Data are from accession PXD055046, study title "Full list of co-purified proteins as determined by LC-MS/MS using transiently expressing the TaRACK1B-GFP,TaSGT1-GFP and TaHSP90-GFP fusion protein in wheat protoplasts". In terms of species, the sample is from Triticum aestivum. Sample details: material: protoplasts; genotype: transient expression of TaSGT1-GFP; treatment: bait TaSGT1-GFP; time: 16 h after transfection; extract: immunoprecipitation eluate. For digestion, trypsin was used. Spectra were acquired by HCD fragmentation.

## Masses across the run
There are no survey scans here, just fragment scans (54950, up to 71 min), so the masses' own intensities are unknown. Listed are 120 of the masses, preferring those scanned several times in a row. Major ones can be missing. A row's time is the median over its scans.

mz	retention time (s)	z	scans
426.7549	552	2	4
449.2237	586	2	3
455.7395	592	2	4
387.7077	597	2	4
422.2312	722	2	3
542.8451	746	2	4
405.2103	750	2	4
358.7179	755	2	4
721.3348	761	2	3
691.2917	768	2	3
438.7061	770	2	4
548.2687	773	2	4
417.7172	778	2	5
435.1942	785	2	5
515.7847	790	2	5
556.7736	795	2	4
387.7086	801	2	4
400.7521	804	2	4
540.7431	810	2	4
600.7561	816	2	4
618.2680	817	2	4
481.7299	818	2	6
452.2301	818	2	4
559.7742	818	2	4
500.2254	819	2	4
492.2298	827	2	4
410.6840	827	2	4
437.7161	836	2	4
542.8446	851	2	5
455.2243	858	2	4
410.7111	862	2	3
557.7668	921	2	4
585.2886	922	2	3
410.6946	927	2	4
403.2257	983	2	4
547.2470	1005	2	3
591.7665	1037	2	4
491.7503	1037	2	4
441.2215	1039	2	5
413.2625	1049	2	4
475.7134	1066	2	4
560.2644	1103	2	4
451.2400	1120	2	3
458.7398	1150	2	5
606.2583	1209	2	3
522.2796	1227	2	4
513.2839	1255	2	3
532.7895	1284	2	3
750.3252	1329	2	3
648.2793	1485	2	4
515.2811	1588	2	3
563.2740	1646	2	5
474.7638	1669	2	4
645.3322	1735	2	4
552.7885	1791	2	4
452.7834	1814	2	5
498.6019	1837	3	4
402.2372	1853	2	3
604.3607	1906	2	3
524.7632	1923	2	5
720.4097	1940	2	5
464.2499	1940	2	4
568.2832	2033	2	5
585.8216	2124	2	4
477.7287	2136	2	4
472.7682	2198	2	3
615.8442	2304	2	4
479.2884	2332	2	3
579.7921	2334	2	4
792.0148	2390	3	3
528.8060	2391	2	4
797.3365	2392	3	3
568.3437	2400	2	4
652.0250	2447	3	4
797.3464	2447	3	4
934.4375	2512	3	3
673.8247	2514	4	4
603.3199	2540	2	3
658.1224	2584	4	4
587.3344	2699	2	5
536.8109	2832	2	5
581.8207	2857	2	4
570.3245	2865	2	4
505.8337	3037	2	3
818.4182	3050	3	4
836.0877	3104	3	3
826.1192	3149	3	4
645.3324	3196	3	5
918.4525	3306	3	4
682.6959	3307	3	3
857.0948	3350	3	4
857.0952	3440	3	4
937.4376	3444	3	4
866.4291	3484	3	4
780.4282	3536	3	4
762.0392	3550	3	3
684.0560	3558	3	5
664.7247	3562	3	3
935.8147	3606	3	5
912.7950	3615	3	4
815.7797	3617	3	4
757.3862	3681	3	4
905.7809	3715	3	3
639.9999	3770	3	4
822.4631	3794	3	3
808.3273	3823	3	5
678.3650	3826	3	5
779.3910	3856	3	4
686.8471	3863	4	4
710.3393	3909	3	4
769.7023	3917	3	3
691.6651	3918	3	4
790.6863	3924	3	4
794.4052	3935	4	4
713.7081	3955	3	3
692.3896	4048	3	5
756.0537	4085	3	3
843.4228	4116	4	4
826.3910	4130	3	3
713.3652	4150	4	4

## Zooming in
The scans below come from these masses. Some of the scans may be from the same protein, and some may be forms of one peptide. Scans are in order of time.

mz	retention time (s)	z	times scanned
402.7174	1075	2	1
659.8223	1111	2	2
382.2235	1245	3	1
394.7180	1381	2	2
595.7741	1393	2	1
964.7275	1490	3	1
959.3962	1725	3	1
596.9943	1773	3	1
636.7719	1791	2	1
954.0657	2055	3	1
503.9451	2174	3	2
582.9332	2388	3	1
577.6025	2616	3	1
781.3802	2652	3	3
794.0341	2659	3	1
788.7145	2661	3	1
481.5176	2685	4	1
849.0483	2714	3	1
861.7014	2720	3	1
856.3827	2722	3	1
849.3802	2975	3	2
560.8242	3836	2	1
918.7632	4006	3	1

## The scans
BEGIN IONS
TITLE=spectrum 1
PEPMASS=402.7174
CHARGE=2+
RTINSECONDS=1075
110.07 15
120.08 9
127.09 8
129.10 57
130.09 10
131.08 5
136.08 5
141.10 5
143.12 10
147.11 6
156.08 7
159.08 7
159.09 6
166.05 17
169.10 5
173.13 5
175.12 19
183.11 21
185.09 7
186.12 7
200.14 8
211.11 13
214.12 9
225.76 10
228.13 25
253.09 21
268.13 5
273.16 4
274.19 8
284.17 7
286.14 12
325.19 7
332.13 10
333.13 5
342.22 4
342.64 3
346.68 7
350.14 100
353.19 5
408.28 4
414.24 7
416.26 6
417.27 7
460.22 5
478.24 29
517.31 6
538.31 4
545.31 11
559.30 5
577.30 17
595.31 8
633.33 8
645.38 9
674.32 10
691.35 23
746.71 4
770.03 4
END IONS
Putative IDs:
1) LNVKPSM(+15.99) (0.99)
Assignments: 166.05 (y1), 185.09 (internal PS), 186.12 (internal NV-CO), 200.14 (a2), 211.11 (b2-NH3), 214.12 (internal NV), 228.13 (b2), 253.09 (y2), 332.13 (y3-H2O), 342.22 (internal NVK), 350.14 (y3), 414.24 (y4-CH4SO), 478.24 (y4), 559.30 (y5-H2O), 577.30 (y5), 674.32 (y6-NH3), 691.35 (y6)

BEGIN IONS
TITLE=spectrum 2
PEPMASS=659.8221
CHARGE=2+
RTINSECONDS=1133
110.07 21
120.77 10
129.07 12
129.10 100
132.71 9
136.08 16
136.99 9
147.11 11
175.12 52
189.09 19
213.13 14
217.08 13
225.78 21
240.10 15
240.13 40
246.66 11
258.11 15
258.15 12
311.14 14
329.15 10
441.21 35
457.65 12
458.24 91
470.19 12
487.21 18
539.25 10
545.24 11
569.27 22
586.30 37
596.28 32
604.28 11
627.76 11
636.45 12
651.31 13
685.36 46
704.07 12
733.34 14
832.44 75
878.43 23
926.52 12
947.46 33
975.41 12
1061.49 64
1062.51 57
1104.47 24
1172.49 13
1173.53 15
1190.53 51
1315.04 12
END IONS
Putative IDs:
1) KENDFVQPGER (0.99)
Assignments: 175.12 (y1), 240.13 (b2-H2O), 258.15 (b2), 441.21 (y4-NH3), 458.24 (y4), 470.19 (b4-NH3), 487.21 (b4), 569.27 (y5-NH3), 586.30 (y5), 651.31 (precursor-NH3++), 685.36 (y6), 733.34 (b6), 832.44 (y7), 947.46 (y8), 1061.49 (y9), 1173.53 (y10-NH3), 1190.53 (y10)

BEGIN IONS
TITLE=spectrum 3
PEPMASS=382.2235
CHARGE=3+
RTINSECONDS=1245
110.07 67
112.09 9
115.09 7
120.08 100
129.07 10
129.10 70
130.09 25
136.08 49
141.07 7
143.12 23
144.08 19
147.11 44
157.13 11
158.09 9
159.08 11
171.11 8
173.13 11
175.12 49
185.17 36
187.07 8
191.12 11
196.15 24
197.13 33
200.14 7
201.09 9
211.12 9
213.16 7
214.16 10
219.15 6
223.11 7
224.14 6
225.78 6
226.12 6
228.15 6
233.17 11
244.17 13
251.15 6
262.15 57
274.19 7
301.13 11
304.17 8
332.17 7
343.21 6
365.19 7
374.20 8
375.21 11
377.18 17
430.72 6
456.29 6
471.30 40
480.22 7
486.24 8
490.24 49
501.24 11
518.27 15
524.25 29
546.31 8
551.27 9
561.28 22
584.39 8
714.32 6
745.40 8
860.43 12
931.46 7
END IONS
Putative IDs:
1) RFADALARPK (0.99)
Assignments: 112.09 (imm. R-NH3), 120.08 (imm. F), 129.10 (y1-H2O), 130.09 (y1-NH3), 144.08 (b2-NH3++), 147.11 (y1), 244.17 (y2), 375.21 (b3), 471.30 (y4), 490.24 (b4), 561.28 (b5), 584.39 (y5), 745.40 (b7)

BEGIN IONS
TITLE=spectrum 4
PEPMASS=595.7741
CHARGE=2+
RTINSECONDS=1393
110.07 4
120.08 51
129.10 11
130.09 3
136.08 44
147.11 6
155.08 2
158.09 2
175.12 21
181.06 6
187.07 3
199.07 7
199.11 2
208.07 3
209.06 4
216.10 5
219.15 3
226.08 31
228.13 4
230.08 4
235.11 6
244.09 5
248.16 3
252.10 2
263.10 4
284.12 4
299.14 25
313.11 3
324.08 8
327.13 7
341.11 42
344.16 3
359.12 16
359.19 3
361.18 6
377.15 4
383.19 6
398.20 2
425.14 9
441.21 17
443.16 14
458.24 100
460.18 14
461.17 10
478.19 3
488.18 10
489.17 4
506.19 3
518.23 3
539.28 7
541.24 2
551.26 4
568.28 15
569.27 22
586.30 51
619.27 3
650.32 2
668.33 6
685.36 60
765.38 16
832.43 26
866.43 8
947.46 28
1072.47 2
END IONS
Relative to scan 2, the neutral mass is about 128.10 Da lighter. Recurring here: that scan's y1, y4, y5, y6, y7 and y8. Moved by the same mass: that scan's b4 to 359.12 (b3 here).
Putative IDs:
1) ENDFVQPGER (0.99)
Assignments: 120.08 (imm. F), 155.08 (internal PG), 158.09 (y1-NH3), 175.12 (y1), 187.07 (internal GE), 216.10 (a2), 226.08 (b2-H2O), 228.13 (internal VQ), 230.08 (internal ND), 235.11 (internal DF-CO), 244.09 (b2), 263.10 (internal DF), 284.12 (internal PGE), 341.11 (b3-H2O), 344.16 (y3-NH3), 359.12 (b3), 361.18 (y3), 377.15 (internal NDF), 441.21 (y4-NH3), 458.24 (y4), 478.19 (a4), 488.18 (b4-H2O), 506.19 (b4), 568.28 (y5-H2O), 569.27 (y5-NH3), 586.30 (y5), 685.36 (y6), 832.43 (y7), 947.46 (y8)

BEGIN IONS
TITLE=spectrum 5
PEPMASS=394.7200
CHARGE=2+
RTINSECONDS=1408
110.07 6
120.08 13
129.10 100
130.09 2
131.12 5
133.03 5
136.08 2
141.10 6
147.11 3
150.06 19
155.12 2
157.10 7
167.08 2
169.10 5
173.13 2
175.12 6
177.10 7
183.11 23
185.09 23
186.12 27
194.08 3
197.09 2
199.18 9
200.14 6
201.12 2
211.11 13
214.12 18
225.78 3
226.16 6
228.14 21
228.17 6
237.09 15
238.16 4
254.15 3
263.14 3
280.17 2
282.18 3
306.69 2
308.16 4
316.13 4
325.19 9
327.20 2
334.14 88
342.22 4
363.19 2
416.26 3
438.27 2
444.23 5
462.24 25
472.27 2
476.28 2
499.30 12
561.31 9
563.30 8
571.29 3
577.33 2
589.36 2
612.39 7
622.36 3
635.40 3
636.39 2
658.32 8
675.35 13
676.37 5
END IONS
Against scan 1, the neutral mass is about 15.99 Da lighter. Recurring here: scan 1's b2. Shifted by that mass: scan 1's y1 to 150.06, y2 to 237.09, y3 to 334.14, y4 to 462.24, y5 to 561.31.
Putative IDs:
1) LNVKPSM (0.99)
Assignments: 150.06 (y1), 200.14 (a2), 211.11 (b2-NH3), 228.14 (b2), 237.09 (y2), 316.13 (y3-H2O), 327.20 (b3), 334.14 (y3), 342.22 (internal NVK), 438.27 (b4-NH3), 444.23 (y4-H2O), 462.24 (y4), 561.31 (y5), 622.36 (b6-NH3), 658.32 (y6-NH3), 675.35 (y6)

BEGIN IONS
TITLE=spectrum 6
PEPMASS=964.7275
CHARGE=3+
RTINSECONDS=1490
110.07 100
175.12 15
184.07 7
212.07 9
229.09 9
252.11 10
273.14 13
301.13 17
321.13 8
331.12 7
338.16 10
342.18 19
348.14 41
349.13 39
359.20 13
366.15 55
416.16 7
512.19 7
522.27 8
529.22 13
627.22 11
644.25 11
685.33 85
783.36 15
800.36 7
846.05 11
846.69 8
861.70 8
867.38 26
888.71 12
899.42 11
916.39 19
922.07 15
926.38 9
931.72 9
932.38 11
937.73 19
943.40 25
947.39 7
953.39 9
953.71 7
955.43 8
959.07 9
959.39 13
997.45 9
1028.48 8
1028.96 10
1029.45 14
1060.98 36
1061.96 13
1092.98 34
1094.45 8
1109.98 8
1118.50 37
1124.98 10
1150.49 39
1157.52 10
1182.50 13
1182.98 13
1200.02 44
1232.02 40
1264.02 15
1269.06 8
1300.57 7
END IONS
Putative IDs:
1) NNHYDGAM(+15.99)NFM(+15.99)HRDEEVDYYPSR (0.99)
Assignments: 110.07 (imm. H), 175.12 (y1), 212.07 (b2-NH3), 229.09 (b2), 252.11 (internal NH), 273.14 (internal HY-CO), 301.13 (internal HY), 338.16 (a3), 342.18 (y3-NH3), 348.14 (b3-H2O), 349.13 (b3-NH3), 359.20 (y3), 366.15 (b3), 416.16 (internal HYD), 512.19 (b4-NH3), 522.27 (y4), 529.22 (b4), 627.22 (b5-NH3), 644.25 (b5), 685.33 (y5), 783.36 (y12++), 800.36 (y6), 888.71 (y21+++), 899.42 (y7), 943.40 (precursor-CH4SO+++), 1028.48 (y8), 1092.98 (y18-CH4SO++), 1124.98 (y18++), 1150.49 (y19-CH4SO++), 1157.52 (y9), 1182.50 (y19++), 1232.02 (y20-CH4SO++), 1264.02 (y20++)

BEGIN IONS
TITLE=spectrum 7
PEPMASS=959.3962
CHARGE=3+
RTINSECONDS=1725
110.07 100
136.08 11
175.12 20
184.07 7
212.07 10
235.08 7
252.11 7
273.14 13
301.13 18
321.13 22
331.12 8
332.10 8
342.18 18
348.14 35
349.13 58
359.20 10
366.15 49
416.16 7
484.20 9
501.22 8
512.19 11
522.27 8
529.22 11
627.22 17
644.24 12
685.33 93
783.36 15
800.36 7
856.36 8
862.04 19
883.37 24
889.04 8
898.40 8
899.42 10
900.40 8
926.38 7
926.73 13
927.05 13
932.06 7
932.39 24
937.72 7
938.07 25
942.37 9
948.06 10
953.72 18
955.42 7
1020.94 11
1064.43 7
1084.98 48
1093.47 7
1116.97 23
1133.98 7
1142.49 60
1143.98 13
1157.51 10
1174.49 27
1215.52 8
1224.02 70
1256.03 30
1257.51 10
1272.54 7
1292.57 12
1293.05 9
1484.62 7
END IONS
Against scan 6, the neutral mass is about 15.99 Da lighter. Shared peaks include scan 6's y1, y3, y4, y5, y6, y7, y9 and y12++. Moved by the same mass, divided by the ion's charge: scan 6's y18++ to 1116.97, y19++ to 1174.49, y20++ to 1256.03, y21+++ to 883.37.
Putative IDs:
1) NNHYDGAM(+15.99)NFMHRDEEVDYYPSR (0.60)
2) NNHYDGAMNFM(+15.99)HRDEEVDYYPSR (0.35)
Too few site-determining ions to place the modification firmly.
Assignments, assuming the first: 110.07 (imm. H), 136.08 (imm. Y), 175.12 (y1), 212.07 (b2-NH3), 252.11 (internal NH), 273.14 (internal HY-CO), 301.13 (internal HY), 342.18 (y3-NH3), 348.14 (b3-H2O), 349.13 (b3-NH3), 359.20 (y3), 366.15 (b3), 416.16 (internal HYD), 501.22 (a4), 512.19 (b4-NH3), 522.27 (y4), 529.22 (b4), 627.22 (b5-NH3), 644.24 (b5), 685.33 (y5), 783.36 (y12++), 800.36 (y6), 883.37 (y21+++), 899.42 (y7), 938.07 (precursor-CH4SO+++), 953.72 (precursor-NH3+++), 1084.98 (y18-CH4SO++), 1116.97 (y18++), 1142.49 (y19-CH4SO++), 1157.51 (y9), 1174.49 (y19++), 1224.02 (y20-CH4SO++), 1256.03 (y20++), 1272.54 (y10)

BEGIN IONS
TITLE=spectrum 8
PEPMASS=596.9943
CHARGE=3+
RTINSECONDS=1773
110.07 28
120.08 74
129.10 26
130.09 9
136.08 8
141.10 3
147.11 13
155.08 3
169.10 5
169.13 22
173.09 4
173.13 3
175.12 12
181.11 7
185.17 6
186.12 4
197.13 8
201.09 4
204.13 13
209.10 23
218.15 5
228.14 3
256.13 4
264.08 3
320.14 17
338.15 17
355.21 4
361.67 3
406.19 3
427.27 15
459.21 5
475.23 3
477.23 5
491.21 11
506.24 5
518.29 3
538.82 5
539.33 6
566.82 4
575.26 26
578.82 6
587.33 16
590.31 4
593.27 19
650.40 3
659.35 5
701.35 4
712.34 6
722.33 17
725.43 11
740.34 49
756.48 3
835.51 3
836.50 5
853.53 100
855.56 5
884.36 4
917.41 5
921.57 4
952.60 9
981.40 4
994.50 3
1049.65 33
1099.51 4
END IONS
Putative IDs:
1) HAEPASFPVPTRPVVGK (0.99)
Assignments: 110.07 (imm. H), 120.08 (imm. F), 129.10 (y1-H2O), 130.09 (y1-NH3), 141.10 (internal PA-CO), 147.11 (y1), 169.10 (internal PA), 169.13 (internal PV-CO), 173.09 (internal AE-CO), 181.11 (a2), 186.12 (y2-H2O), 197.13 (internal PV), 201.09 (internal AE), 204.13 (y2), 209.10 (b2), 256.13 (internal PAS), 320.14 (b3-H2O), 338.15 (b3), 355.21 (internal PTR), 361.67 (b7-H2O++), 427.27 (y8++), 506.24 (b5), 575.26 (b6-H2O), 593.27 (b6), 650.40 (internal PTRPVV), 712.34 (a7), 722.33 (b7-H2O), 740.34 (b7), 756.48 (y7), 835.51 (y8-H2O), 836.50 (y8-NH3), 853.53 (y8), 952.60 (y9), 1049.65 (y10)

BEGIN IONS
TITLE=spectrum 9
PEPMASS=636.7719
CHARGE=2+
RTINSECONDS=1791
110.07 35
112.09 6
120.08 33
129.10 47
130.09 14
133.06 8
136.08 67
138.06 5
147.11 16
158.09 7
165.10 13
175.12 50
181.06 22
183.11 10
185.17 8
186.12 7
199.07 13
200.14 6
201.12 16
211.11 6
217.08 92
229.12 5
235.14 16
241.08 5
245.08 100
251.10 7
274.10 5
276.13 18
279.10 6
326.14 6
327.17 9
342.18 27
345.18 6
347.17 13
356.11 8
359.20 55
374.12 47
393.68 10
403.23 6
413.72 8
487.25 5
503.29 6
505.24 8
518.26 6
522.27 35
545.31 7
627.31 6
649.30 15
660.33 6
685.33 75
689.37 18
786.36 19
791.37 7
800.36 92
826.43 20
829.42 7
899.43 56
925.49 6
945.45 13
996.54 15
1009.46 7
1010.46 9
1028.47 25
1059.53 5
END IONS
Relative to scan 6, the neutral mass is about 1619.63 Da lighter. The peaks in common include scan 6's y1, y3, y4, y5, y6, y7 and y8.
Putative IDs:
1) DEEVDYYPSR (0.99)
Assignments: 112.09 (imm. R-NH3), 136.08 (imm. Y), 158.09 (y1-NH3), 175.12 (y1), 201.12 (internal EV-CO), 211.11 (internal EV-H2O), 217.08 (a2), 229.12 (internal EV), 245.08 (b2), 251.10 (internal DY-CO), 279.10 (internal DY), 342.18 (y3-NH3), 356.11 (b3-H2O), 359.20 (y3), 374.12 (b3), 505.24 (y4-NH3), 522.27 (y4), 685.33 (y5), 800.36 (y6), 899.43 (y7), 1010.46 (y8-H2O), 1028.47 (y8)

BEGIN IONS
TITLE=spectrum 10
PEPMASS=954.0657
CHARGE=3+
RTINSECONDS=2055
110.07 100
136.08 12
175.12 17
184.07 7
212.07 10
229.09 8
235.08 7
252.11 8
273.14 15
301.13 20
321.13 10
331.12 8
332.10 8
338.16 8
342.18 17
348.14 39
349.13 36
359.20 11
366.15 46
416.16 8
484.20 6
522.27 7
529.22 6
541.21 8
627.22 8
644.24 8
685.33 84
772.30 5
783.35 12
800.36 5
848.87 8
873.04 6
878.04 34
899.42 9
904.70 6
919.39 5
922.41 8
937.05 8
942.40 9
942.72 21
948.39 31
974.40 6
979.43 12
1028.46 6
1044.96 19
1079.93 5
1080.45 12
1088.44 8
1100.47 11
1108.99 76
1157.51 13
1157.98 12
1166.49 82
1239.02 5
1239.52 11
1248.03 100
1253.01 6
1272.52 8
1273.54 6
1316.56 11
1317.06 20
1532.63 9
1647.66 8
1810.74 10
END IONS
Compared with scan 6, the neutral mass is about 31.99 Da lighter. Shared peaks include scan 6's y3, y4, y5, y6, y7, y8, y9 and y12++. Moved by the same mass, divided by the ion's charge: that scan's y18++ to 1108.99, y19++ to 1166.49, y20++ to 1248.03, y21+++ to 878.04.
Putative IDs:
1) NNHYDGAMNFMHRDEEVDYYPSR (0.99)
Assignments: 110.07 (imm. H), 136.08 (imm. Y), 175.12 (y1), 212.07 (b2-NH3), 229.09 (b2), 252.11 (internal NH), 273.14 (internal HY-CO), 301.13 (internal HY), 338.16 (a3), 342.18 (y3-NH3), 348.14 (b3-H2O), 349.13 (b3-NH3), 359.20 (y3), 366.15 (b3), 416.16 (internal HYD), 522.27 (y4), 529.22 (b4), 627.22 (b5-NH3), 644.24 (b5), 685.33 (y5), 772.30 (b7), 783.35 (y12++), 800.36 (y6), 848.87 (y13++), 878.04 (y21+++), 899.42 (y7), 922.41 (y14++), 948.39 (precursor-NH3+++), 979.43 (y15++), 1028.46 (y8), 1044.96 (y16++), 1079.93 (b18-NH3++), 1080.45 (y17++), 1088.44 (b18++), 1100.47 (y18-NH3++), 1108.99 (y18++), 1157.51 (y9), 1157.98 (y19-NH3++), 1166.49 (y19++), 1239.02 (y20-H2O++), 1239.52 (y20-NH3++), 1248.03 (y20++), 1272.52 (y10), 1316.56 (y21++), 1317.06 (y21++ 13C)

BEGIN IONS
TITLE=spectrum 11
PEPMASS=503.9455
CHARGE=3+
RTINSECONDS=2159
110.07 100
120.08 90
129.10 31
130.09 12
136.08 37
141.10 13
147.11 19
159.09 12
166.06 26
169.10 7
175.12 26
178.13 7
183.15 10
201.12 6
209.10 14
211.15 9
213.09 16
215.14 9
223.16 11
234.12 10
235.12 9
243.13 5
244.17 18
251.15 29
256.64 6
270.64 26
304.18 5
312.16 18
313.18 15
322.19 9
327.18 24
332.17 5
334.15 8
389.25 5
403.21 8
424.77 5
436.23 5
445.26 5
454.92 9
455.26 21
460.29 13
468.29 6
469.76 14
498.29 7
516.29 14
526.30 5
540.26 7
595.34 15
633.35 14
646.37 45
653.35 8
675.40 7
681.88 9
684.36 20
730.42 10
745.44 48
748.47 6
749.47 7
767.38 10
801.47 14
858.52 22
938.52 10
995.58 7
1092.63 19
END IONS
Putative IDs:
1) FPDVIHAFKPNPK (0.99)
Assignments: 110.07 (imm. H), 120.08 (imm. F), 129.10 (y1-H2O), 130.09 (y1-NH3), 147.11 (y1), 244.17 (y2), 312.16 (internal PDV), 322.19 (internal IHA), 454.92 (y12+++), 455.26 (y4), 469.76 (y8++), 526.30 (y9++), 633.35 (y11++), 681.88 (y12++), 730.42 (y6), 801.47 (y7), 938.52 (y8)

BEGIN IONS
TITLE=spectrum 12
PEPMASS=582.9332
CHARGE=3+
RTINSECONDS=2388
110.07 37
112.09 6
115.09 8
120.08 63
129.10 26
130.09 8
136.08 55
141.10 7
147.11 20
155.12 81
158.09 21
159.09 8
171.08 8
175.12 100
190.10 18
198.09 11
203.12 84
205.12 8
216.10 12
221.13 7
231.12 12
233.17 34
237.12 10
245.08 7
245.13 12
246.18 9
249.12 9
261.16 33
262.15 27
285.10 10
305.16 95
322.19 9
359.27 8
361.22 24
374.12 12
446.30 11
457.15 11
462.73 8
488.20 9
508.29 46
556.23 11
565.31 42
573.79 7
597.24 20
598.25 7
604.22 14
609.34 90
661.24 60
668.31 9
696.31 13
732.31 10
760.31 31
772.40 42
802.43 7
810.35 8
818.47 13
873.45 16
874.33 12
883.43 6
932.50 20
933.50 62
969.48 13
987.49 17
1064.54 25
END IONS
Putative IDs:
1) HM(+15.99)DGFGVNTYTFVSR (0.99)
Assignments: 110.07 (imm. H), 112.09 (imm. R-NH3), 120.08 (imm. F), 136.08 (imm. Y), 158.09 (y1-NH3), 175.12 (y1), 198.09 (internal NT-H2O), 216.10 (internal NT), 221.13 (internal TF-CO), 245.13 (y2-NH3), 249.12 (internal TF), 262.15 (y2), 285.10 (b2), 361.22 (y3), 457.15 (b4), 488.20 (b9++), 508.29 (y4), 597.24 (b6-CH4SO), 604.22 (b5), 609.34 (y5), 661.24 (b6), 696.31 (b7-CH4SO), 732.31 (a7), 760.31 (b7), 772.40 (y6), 810.35 (b8-CH4SO), 873.45 (y7), 969.48 (y8-H2O), 987.49 (y8)

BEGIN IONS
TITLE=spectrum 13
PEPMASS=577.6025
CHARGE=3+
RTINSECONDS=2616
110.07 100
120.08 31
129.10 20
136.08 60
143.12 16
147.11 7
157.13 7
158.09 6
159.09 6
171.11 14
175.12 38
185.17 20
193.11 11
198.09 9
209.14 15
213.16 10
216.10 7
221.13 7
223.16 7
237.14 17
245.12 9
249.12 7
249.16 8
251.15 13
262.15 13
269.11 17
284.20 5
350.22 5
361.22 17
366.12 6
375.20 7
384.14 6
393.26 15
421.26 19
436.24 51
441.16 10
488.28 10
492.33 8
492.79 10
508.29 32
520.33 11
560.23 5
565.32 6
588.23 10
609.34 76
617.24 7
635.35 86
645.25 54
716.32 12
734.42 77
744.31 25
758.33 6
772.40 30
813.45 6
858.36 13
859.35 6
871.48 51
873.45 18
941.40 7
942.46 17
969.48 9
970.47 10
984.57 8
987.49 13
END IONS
Compared with scan 12, this peptide measures about 15.99 Da lighter. Shared peaks include scan 12's y1, y2, y3, y4, y5, y6, y7 and y8. Shifted by that mass: scan 12's b2 to 269.11, b4 to 441.16, b5 to 588.23, b6 to 645.25, b7 to 744.31.
Putative IDs:
1) HMDGFGVNTYTFVSR (0.99)
Assignments: 110.07 (imm. H), 120.08 (imm. F), 136.08 (imm. Y), 158.09 (y1-NH3), 175.12 (y1), 198.09 (internal NT-H2O), 216.10 (internal NT), 221.13 (internal TF-CO), 245.12 (y2-NH3), 249.12 (internal TF), 262.15 (y2), 269.11 (b2), 361.22 (y3), 366.12 (b3-H2O), 384.14 (b3), 441.16 (b4), 508.29 (y4), 560.23 (a5), 588.23 (b5), 609.34 (y5), 645.25 (b6), 716.32 (a7), 744.31 (b7), 772.40 (y6), 858.36 (b8), 873.45 (y7), 941.40 (b9-H2O), 969.48 (y8-H2O), 970.47 (y8-NH3), 987.49 (y8)
Further peaks fit a co-eluting peptide: GLLHVFLAER, charge 2, m/z 577.84; its peaks: 171.11 (b2), 284.20 (b3), 375.20 (y3), 421.26 (b4), 488.28 (y4), 520.33 (b5), 635.35 (y5), 734.42 (y6), 871.48 (y7), 984.57 (y8)

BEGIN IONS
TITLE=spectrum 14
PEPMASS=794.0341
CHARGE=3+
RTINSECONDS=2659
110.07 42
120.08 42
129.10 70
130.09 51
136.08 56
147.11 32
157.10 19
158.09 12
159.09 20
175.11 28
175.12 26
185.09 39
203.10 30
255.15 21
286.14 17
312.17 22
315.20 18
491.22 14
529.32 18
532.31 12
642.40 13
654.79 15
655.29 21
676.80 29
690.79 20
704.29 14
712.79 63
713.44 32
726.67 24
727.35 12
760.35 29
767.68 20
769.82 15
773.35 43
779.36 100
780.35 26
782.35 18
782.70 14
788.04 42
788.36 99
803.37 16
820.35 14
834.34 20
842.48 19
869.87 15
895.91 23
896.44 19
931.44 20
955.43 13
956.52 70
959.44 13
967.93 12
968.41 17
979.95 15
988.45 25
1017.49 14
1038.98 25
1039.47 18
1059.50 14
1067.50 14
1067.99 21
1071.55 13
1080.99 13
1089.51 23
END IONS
Putative IDs:
1) TTTTNAGQPVWNDNEALTVGPR, carrying a calcium ion in place of two protons (+37.947 Da) at an undetermined site (0.90)
Assignments: 158.09 (y1-NH3), 159.09 (imm. W), 175.11 (a2), 175.12 (y1), 185.09 (b2-H2O), 203.10 (b2), 255.15 (y2-NH3), 286.14 (b3-H2O), 312.17 (y3-NH3), 529.32 (y5), 642.40 (y6), 713.44 (y7), 726.67 (y20+++), 760.35 (y21+++), 788.04 (precursor-H2O+++), 788.36 (precursor-NH3+++), 803.37 (y14++), 842.48 (y8), 895.91 (y16++), 931.44 (y17++), 956.52 (y9), 979.95 (y18-NH3++), 988.45 (y18++), 1038.98 (y19++), 1080.99 (y20-NH3++), 1089.51 (y20++)

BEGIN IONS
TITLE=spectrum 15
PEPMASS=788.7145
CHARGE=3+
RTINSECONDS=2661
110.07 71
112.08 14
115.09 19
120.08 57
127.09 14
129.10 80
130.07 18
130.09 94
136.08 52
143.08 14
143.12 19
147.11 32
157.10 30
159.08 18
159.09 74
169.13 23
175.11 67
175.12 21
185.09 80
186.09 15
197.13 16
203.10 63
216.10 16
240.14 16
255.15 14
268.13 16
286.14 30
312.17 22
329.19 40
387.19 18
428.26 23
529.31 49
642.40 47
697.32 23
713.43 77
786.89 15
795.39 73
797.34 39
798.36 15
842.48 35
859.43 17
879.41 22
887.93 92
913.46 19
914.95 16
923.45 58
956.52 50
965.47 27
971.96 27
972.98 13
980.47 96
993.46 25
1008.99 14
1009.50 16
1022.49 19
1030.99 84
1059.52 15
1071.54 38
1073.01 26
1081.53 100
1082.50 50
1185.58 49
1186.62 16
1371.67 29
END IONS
Putative IDs: no reliable match

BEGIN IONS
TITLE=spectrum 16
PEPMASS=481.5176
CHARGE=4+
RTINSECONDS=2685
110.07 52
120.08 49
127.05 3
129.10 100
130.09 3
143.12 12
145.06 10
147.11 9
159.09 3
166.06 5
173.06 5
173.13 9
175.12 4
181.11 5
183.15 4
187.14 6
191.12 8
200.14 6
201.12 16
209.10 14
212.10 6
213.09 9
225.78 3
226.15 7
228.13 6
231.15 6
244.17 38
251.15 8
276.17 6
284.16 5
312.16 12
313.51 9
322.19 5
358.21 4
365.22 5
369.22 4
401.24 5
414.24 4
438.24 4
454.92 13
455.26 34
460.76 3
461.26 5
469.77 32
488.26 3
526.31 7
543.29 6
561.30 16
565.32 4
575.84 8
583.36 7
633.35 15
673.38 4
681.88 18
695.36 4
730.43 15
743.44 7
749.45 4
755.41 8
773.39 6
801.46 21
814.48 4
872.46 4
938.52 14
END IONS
Against scan 11, the neutral mass is about 413.23 Da heavier. Recurring here: that scan's y4, y6, y7, y8, y8++, y9++, y12++ and y12+++.
Putative IDs:
1) DGIKFPDVIHAFKPNPK (0.99)
Assignments: 110.07 (imm. H), 120.08 (imm. F), 129.10 (y1-H2O), 130.09 (y1-NH3), 145.06 (a2), 147.11 (y1), 173.06 (b2), 181.11 (internal HA-CO), 209.10 (internal HA), 212.10 (internal PN), 213.09 (internal PD), 226.15 (y2-H2O), 228.13 (y4++), 244.17 (y2), 251.15 (internal IH), 276.17 (internal KF), 312.16 (internal PDV), 313.51 (y8+++), 322.19 (internal IHA), 358.21 (y3), 401.24 (y7++), 414.24 (b4), 438.24 (y4-NH3), 454.92 (y12+++), 455.26 (y4), 469.77 (y8++), 526.31 (y9++), 543.29 (b5-H2O), 561.30 (b5), 575.84 (y10++), 583.36 (y5), 681.88 (y12++), 730.43 (y6), 755.41 (y13++), 773.39 (b7), 801.46 (y7), 872.46 (b8), 938.52 (y8)

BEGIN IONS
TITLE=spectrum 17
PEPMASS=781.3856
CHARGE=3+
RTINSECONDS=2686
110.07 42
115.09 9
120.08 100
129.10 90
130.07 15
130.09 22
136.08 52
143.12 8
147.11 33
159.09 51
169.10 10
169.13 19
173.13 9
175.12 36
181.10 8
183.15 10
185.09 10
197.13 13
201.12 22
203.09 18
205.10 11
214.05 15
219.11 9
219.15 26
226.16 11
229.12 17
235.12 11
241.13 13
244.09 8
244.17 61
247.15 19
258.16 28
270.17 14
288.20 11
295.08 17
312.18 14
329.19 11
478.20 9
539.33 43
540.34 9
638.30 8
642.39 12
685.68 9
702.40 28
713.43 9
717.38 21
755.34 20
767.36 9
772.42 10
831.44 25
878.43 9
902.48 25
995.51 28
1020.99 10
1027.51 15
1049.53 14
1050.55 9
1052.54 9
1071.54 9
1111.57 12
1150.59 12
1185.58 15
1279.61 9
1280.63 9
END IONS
Compared with scan 14, this peptide measures about 37.95 Da lighter. Shared peaks include scan 14's y1, y6 and y7.
Putative IDs:
1) TTTTNAGQPVWNDNEALTVGPR (0.90)
Assignments: 159.09 (imm. W), 175.12 (y1), 185.09 (b2-H2O), 329.19 (y3), 642.39 (y6), 713.43 (y7), 1071.54 (y10), 1185.58 (y11)

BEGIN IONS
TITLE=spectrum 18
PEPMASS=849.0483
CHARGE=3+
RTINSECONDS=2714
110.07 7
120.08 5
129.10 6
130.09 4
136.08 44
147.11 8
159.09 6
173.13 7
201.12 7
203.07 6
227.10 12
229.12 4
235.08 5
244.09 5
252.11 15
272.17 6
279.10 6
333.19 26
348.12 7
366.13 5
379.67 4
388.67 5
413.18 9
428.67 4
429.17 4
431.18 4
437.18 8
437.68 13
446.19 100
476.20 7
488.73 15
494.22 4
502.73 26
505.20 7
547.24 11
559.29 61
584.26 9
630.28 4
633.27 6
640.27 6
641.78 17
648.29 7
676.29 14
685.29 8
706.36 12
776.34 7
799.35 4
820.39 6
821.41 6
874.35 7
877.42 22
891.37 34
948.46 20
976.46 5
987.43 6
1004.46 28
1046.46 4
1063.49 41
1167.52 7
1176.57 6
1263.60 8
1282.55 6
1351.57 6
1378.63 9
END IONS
Putative IDs:
1) NHSHATQDLYDSIDAGNFPEWK (0.99)
Assignments: 110.07 (imm. H), 120.08 (imm. F), 129.10 (y1-H2O), 130.09 (y1-NH3), 136.08 (imm. Y), 147.11 (y1), 159.09 (imm. W), 173.13 (internal SI-CO), 201.12 (internal SI), 203.07 (internal DS), 227.10 (internal PE), 229.12 (internal DL), 235.08 (b2-NH3), 244.09 (internal QD), 252.11 (b2), 279.10 (internal YD), 333.19 (y2), 348.12 (internal YDS-H2O), 366.13 (internal YDS), 379.67 (b7-H2O++), 388.67 (b7++), 413.18 (internal PEW), 437.18 (b8-H2O++), 437.68 (b8-NH3++), 446.19 (b8++), 476.20 (b4), 494.22 (b9-NH3++), 502.73 (b9++), 547.24 (b5), 559.29 (y4), 584.26 (b10++), 630.28 (b6-H2O), 633.27 (b11-NH3++), 641.78 (b11++), 648.29 (b6), 676.29 (b12-H2O++), 685.29 (b12++), 706.36 (y5), 776.34 (b7), 799.35 (b14++), 874.35 (b8-NH3), 877.42 (y7), 891.37 (b8), 948.46 (y8), 976.46 (a9), 987.43 (b9-NH3), 1004.46 (b9), 1046.46 (y9-NH3), 1063.49 (y9), 1167.52 (b10), 1176.57 (y10), 1263.60 (y11), 1282.55 (b11), 1351.57 (b12-H2O), 1378.63 (y12)

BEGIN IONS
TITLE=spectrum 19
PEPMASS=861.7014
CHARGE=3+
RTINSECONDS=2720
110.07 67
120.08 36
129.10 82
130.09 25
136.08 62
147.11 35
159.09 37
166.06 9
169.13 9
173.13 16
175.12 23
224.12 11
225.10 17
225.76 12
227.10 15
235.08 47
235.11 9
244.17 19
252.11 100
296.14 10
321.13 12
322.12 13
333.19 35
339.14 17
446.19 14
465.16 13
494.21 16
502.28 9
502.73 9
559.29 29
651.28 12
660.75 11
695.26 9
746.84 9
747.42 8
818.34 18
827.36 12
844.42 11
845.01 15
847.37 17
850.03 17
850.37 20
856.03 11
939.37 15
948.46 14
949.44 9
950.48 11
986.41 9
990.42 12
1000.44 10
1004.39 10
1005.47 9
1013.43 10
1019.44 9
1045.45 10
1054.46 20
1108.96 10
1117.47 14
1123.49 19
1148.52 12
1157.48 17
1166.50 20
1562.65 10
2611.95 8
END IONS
Relative to scan 18, this peptide measures about 37.96 Da heavier. Shared peaks include that scan's b2, b8++, b9++, y1, y2, y4 and y8. Shifted by that mass, divided by the ion's charge: that scan's b14++ to 818.34.
Putative IDs:
1) NHSHATQDLYDSIDAGNFPEWK plus a potassium ion in place of a proton (+37.956 Da), site not determined (0.90)
Assignments: 110.07 (imm. H), 120.08 (imm. F), 129.10 (y1-H2O), 130.09 (y1-NH3), 136.08 (imm. Y), 147.11 (y1), 159.09 (imm. W), 224.12 (a2), 225.10 (internal HS), 227.10 (internal PE), 235.08 (b2-NH3), 252.11 (b2), 296.14 (internal SHA), 321.13 (b3-H2O), 322.12 (b3-NH3), 333.19 (y2), 339.14 (b3), 446.19 (b8++), 502.73 (b9++), 559.29 (y4), 651.28 (y11++), 818.34 (b14++), 856.03 (precursor-NH3+++), 939.37 (b17++), 948.46 (y8), 1004.39 (b18-NH3++), 1045.45 (y18-H2O++), 1054.46 (y18++), 1166.50 (y20++)

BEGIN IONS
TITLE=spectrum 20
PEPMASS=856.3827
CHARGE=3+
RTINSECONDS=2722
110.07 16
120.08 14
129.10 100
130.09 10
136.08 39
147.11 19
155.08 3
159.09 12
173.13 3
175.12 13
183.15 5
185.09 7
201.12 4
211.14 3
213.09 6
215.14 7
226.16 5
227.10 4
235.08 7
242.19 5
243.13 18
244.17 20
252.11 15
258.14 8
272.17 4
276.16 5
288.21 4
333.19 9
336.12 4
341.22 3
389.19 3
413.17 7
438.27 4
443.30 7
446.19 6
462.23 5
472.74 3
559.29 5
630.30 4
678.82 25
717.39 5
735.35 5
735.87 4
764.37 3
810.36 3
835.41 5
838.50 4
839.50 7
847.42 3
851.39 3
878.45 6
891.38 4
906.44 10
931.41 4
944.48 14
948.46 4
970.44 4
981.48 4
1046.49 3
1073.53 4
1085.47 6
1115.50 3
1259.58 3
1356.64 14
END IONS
Putative IDs:
1) NHSHATQDLYDSIDAGNFPEWK with a sodium ion in place of a proton (+21.982 Da); the site is not settled (0.40)
2) none of these (0.60)
Assignments: 110.07 (imm. H), 120.08 (imm. F), 129.10 (y1-H2O), 130.09 (y1-NH3), 136.08 (imm. Y), 147.11 (y1), 159.09 (imm. W), 235.08 (b2-NH3), 252.11 (b2), 333.19 (y2), 446.19 (b8++), 559.29 (y4), 891.38 (b8), 948.46 (y8), 1085.47 (y9)

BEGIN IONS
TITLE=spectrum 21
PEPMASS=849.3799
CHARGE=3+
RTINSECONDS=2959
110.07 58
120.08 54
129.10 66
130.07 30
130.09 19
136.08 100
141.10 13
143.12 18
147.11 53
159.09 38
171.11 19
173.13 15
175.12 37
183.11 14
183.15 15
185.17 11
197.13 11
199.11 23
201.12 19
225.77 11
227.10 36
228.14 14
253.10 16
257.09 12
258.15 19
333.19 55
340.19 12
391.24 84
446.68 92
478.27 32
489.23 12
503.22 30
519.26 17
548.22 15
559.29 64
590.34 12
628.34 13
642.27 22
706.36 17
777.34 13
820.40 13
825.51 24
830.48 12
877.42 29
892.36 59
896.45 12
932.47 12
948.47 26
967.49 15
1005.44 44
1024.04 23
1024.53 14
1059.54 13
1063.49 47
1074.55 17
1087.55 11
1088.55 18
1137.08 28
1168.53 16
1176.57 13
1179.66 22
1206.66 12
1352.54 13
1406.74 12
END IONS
Compared with scan 18, the neutral mass is about 0.99 Da heavier. Shared peaks include scan 18's y1, y2, y4, y5, y7, y8, y9 and y10. Shifted by that mass, divided by the ion's charge: scan 18's b5 to 548.22, b7 to 777.34, b8 to 892.36, b8++ to 446.68, b9 to 1005.44.
Putative IDs:
1) N(+0.98)HSHATQDLYDSIDAGNFPEWK (0.98)
Assignments: 110.07 (imm. H), 120.08 (imm. F), 129.10 (y1-H2O), 130.09 (y1-NH3), 136.08 (imm. Y), 147.11 (y1), 159.09 (imm. W), 173.13 (internal SI-CO), 183.11 (internal SI-H2O), 199.11 (internal PE-CO), 201.12 (internal SI), 227.10 (internal PE), 253.10 (b2), 333.19 (y2), 446.68 (b8++), 503.22 (b9++), 548.22 (b5), 559.29 (y4), 642.27 (b11++), 706.36 (y5), 777.34 (b7), 820.40 (y6), 877.42 (y7), 892.36 (b8), 948.47 (y8), 1005.44 (b9), 1063.49 (y9), 1176.57 (y10), 1352.54 (b12-H2O)

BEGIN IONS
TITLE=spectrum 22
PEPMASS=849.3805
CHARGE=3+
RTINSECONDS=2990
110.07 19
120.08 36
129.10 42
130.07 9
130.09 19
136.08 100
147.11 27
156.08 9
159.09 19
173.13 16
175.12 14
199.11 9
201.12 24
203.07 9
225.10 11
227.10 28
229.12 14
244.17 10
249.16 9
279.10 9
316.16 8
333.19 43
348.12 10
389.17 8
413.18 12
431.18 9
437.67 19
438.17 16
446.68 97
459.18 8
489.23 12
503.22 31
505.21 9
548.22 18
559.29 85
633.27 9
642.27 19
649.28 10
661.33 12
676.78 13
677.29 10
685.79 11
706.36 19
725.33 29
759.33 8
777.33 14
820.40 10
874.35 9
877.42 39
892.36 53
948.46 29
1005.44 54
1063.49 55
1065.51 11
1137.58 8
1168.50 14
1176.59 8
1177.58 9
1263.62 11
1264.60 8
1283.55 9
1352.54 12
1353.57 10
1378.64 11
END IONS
Same precursor as scan 21. The peaks in common include that scan's y2, y4, y5, y6, y7, y8, y9 and y10.
Putative IDs:
1) N(+0.98)HSHATQDLYDSIDAGNFPEWK (0.95)
Assignments: 110.07 (imm. H), 120.08 (imm. F), 129.10 (y1-H2O), 130.09 (y1-NH3), 136.08 (imm. Y), 147.11 (y1), 159.09 (imm. W), 173.13 (internal SI-CO), 199.11 (internal PE-CO), 201.12 (internal SI), 203.07 (internal DS), 225.10 (a2), 227.10 (internal PE), 229.12 (internal DL), 279.10 (internal YD), 333.19 (y2), 389.17 (b7++), 431.18 (internal DSID), 437.67 (b8-H2O++), 438.17 (b8-NH3++), 446.68 (b8++), 459.18 (b4-H2O), 503.22 (b9++), 548.22 (b5), 559.29 (y4), 633.27 (b11-H2O++), 642.27 (b11++), 649.28 (b6), 676.78 (b12-H2O++), 685.79 (b12++), 706.36 (y5), 759.33 (b7-H2O), 777.33 (b7), 820.40 (y6), 874.35 (b8-H2O), 877.42 (y7), 892.36 (b8), 948.46 (y8), 1005.44 (b9), 1063.49 (y9), 1168.50 (b10), 1176.59 (y10), 1177.58 (y10 13C), 1263.62 (y11), 1283.55 (b11), 1352.54 (b12-H2O), 1378.64 (y12)

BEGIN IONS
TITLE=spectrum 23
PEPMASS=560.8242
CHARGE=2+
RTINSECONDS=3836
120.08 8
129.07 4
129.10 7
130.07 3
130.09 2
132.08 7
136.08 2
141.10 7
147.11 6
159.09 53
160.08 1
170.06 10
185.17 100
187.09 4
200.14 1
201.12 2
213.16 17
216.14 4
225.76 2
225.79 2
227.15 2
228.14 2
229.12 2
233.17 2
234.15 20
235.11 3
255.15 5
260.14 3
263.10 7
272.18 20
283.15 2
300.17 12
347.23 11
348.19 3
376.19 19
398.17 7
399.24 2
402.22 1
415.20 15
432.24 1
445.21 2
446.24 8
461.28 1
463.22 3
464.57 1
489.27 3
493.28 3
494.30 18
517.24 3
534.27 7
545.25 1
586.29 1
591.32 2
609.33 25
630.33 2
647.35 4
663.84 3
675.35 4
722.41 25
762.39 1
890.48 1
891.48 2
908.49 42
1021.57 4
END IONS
Putative IDs:
1) VIWIDFLSK (0.99)
Assignments: 120.08 (imm. F), 129.10 (y1-H2O), 130.09 (y1-NH3), 147.11 (y1), 159.09 (imm. W), 185.17 (a2), 201.12 (internal LS), 213.16 (b2), 216.14 (y2-H2O), 229.12 (internal ID), 234.15 (y2), 235.11 (internal DF-CO), 263.10 (internal DF), 272.18 (internal IW-CO), 300.17 (internal IW), 347.23 (y3), 348.19 (internal FLS), 376.19 (internal IDF), 399.24 (b3), 415.20 (internal WID), 446.24 (y7-NH3++), 463.22 (internal DFLS), 489.27 (internal IDFL), 494.30 (y4), 591.32 (y5-H2O), 609.33 (y5), 722.41 (y6), 890.48 (y7-H2O), 908.49 (y7), 1021.57 (y8)

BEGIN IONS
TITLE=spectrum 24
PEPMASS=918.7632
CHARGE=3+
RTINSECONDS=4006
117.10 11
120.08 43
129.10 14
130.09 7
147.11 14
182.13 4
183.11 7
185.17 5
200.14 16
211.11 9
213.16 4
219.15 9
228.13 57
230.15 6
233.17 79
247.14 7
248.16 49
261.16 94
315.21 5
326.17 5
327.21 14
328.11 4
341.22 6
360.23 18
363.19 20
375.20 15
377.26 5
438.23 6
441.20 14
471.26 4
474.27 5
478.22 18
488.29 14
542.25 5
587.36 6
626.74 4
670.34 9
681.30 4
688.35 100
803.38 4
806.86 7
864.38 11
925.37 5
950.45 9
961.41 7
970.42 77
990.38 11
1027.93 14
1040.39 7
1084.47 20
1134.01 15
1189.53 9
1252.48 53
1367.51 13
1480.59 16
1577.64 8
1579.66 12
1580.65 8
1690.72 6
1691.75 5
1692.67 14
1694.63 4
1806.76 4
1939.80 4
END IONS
Putative IDs:
1) LFVQVIDPDDEDRFDFDPLDDTK (0.99)
Assignments: 120.08 (imm. F), 129.10 (y1-H2O), 130.09 (y1-NH3), 147.11 (y1), 185.17 (internal VI-CO), 200.14 (internal VQ-CO), 213.16 (internal VI), 219.15 (internal FV-CO), 228.13 (internal VQ), 230.15 (y2-H2O), 233.17 (a2), 247.14 (internal FV), 248.16 (y2), 261.16 (b2), 326.17 (internal IDP), 327.21 (internal VQV), 328.11 (internal DPD), 341.22 (internal QVI), 360.23 (b3), 363.19 (y3), 375.20 (internal FVQ), 441.20 (internal IDPD), 471.26 (b4-NH3), 474.27 (internal FVQV), 478.22 (y4), 488.29 (b4), 542.25 (internal PLDDT), 587.36 (b5), 670.34 (y6-H2O), 688.35 (y6), 803.38 (y7), 806.86 (y13++), 864.38 (y14++), 950.45 (y8), 961.41 (y16-H2O++), 970.42 (y16++), 1027.93 (y17++), 1084.47 (y18++), 1134.01 (y19++), 1189.53 (y20-NH3++)

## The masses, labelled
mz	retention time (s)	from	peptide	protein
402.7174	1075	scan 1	LNVKPSM(+15.99)	CAT3
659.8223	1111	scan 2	KENDFVQPGER	CAT3
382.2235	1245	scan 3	RFADALARPK	a variant or close relative of CAT3
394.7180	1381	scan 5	LNVKPSM	CAT3
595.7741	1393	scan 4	ENDFVQPGER	CAT3
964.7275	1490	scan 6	NNHYDGAM(+15.99)NFM(+15.99)HRDEEVDYYPSR	CAT3
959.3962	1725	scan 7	NNHYDGAM(+15.99)NFMHRDEEVDYYPSR (site uncertain)	CAT3
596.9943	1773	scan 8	HAEPASFPVPTRPVVGK	CAT3
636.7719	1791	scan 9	DEEVDYYPSR	CAT3
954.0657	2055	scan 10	NNHYDGAMNFMHRDEEVDYYPSR	CAT3
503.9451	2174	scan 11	FPDVIHAFKPNPK	CAT3
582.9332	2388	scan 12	HM(+15.99)DGFGVNTYTFVSR	CAT3
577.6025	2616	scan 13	HMDGFGVNTYTFVSR	CAT3
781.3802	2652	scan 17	TTTTNAGQPVWNDNEALTVGPR	CAT3
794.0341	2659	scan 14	TTTTNAGQPVWNDNEALTVGPR, carrying a calcium ion in place of two protons (+37.947 Da) at an undetermined site	CAT3
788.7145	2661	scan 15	not assigned	-
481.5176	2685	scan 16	DGIKFPDVIHAFKPNPK	CAT3
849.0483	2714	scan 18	NHSHATQDLYDSIDAGNFPEWK	CAT3
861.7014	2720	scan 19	NHSHATQDLYDSIDAGNFPEWK with a potassium ion in place of a proton (+37.956 Da) (unlocalised)	CAT3
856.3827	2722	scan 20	NHSHATQDLYDSIDAGNFPEWK with a sodium ion in place of a proton (+21.982 Da) (unlocalised) (only a guess)	CAT3, if the peptide is right
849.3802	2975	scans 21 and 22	N(+0.98)HSHATQDLYDSIDAGNFPEWK	CAT3
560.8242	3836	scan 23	VIWIDFLSK	CAT3
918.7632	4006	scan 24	LFVQVIDPDDEDRFDFDPLDDTK	CAT3

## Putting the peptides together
- Scans 1, 2, 3, 4, 5, 6, 7, 8, 9, 10, 11, 12, 13, 14, 16, 17, 18, 19, 21, 22, 23 and 24: 14 peptides of Catalase (CAT3, A0A3B6QCE4) or of its close relatives. Scan 20 may belong here too.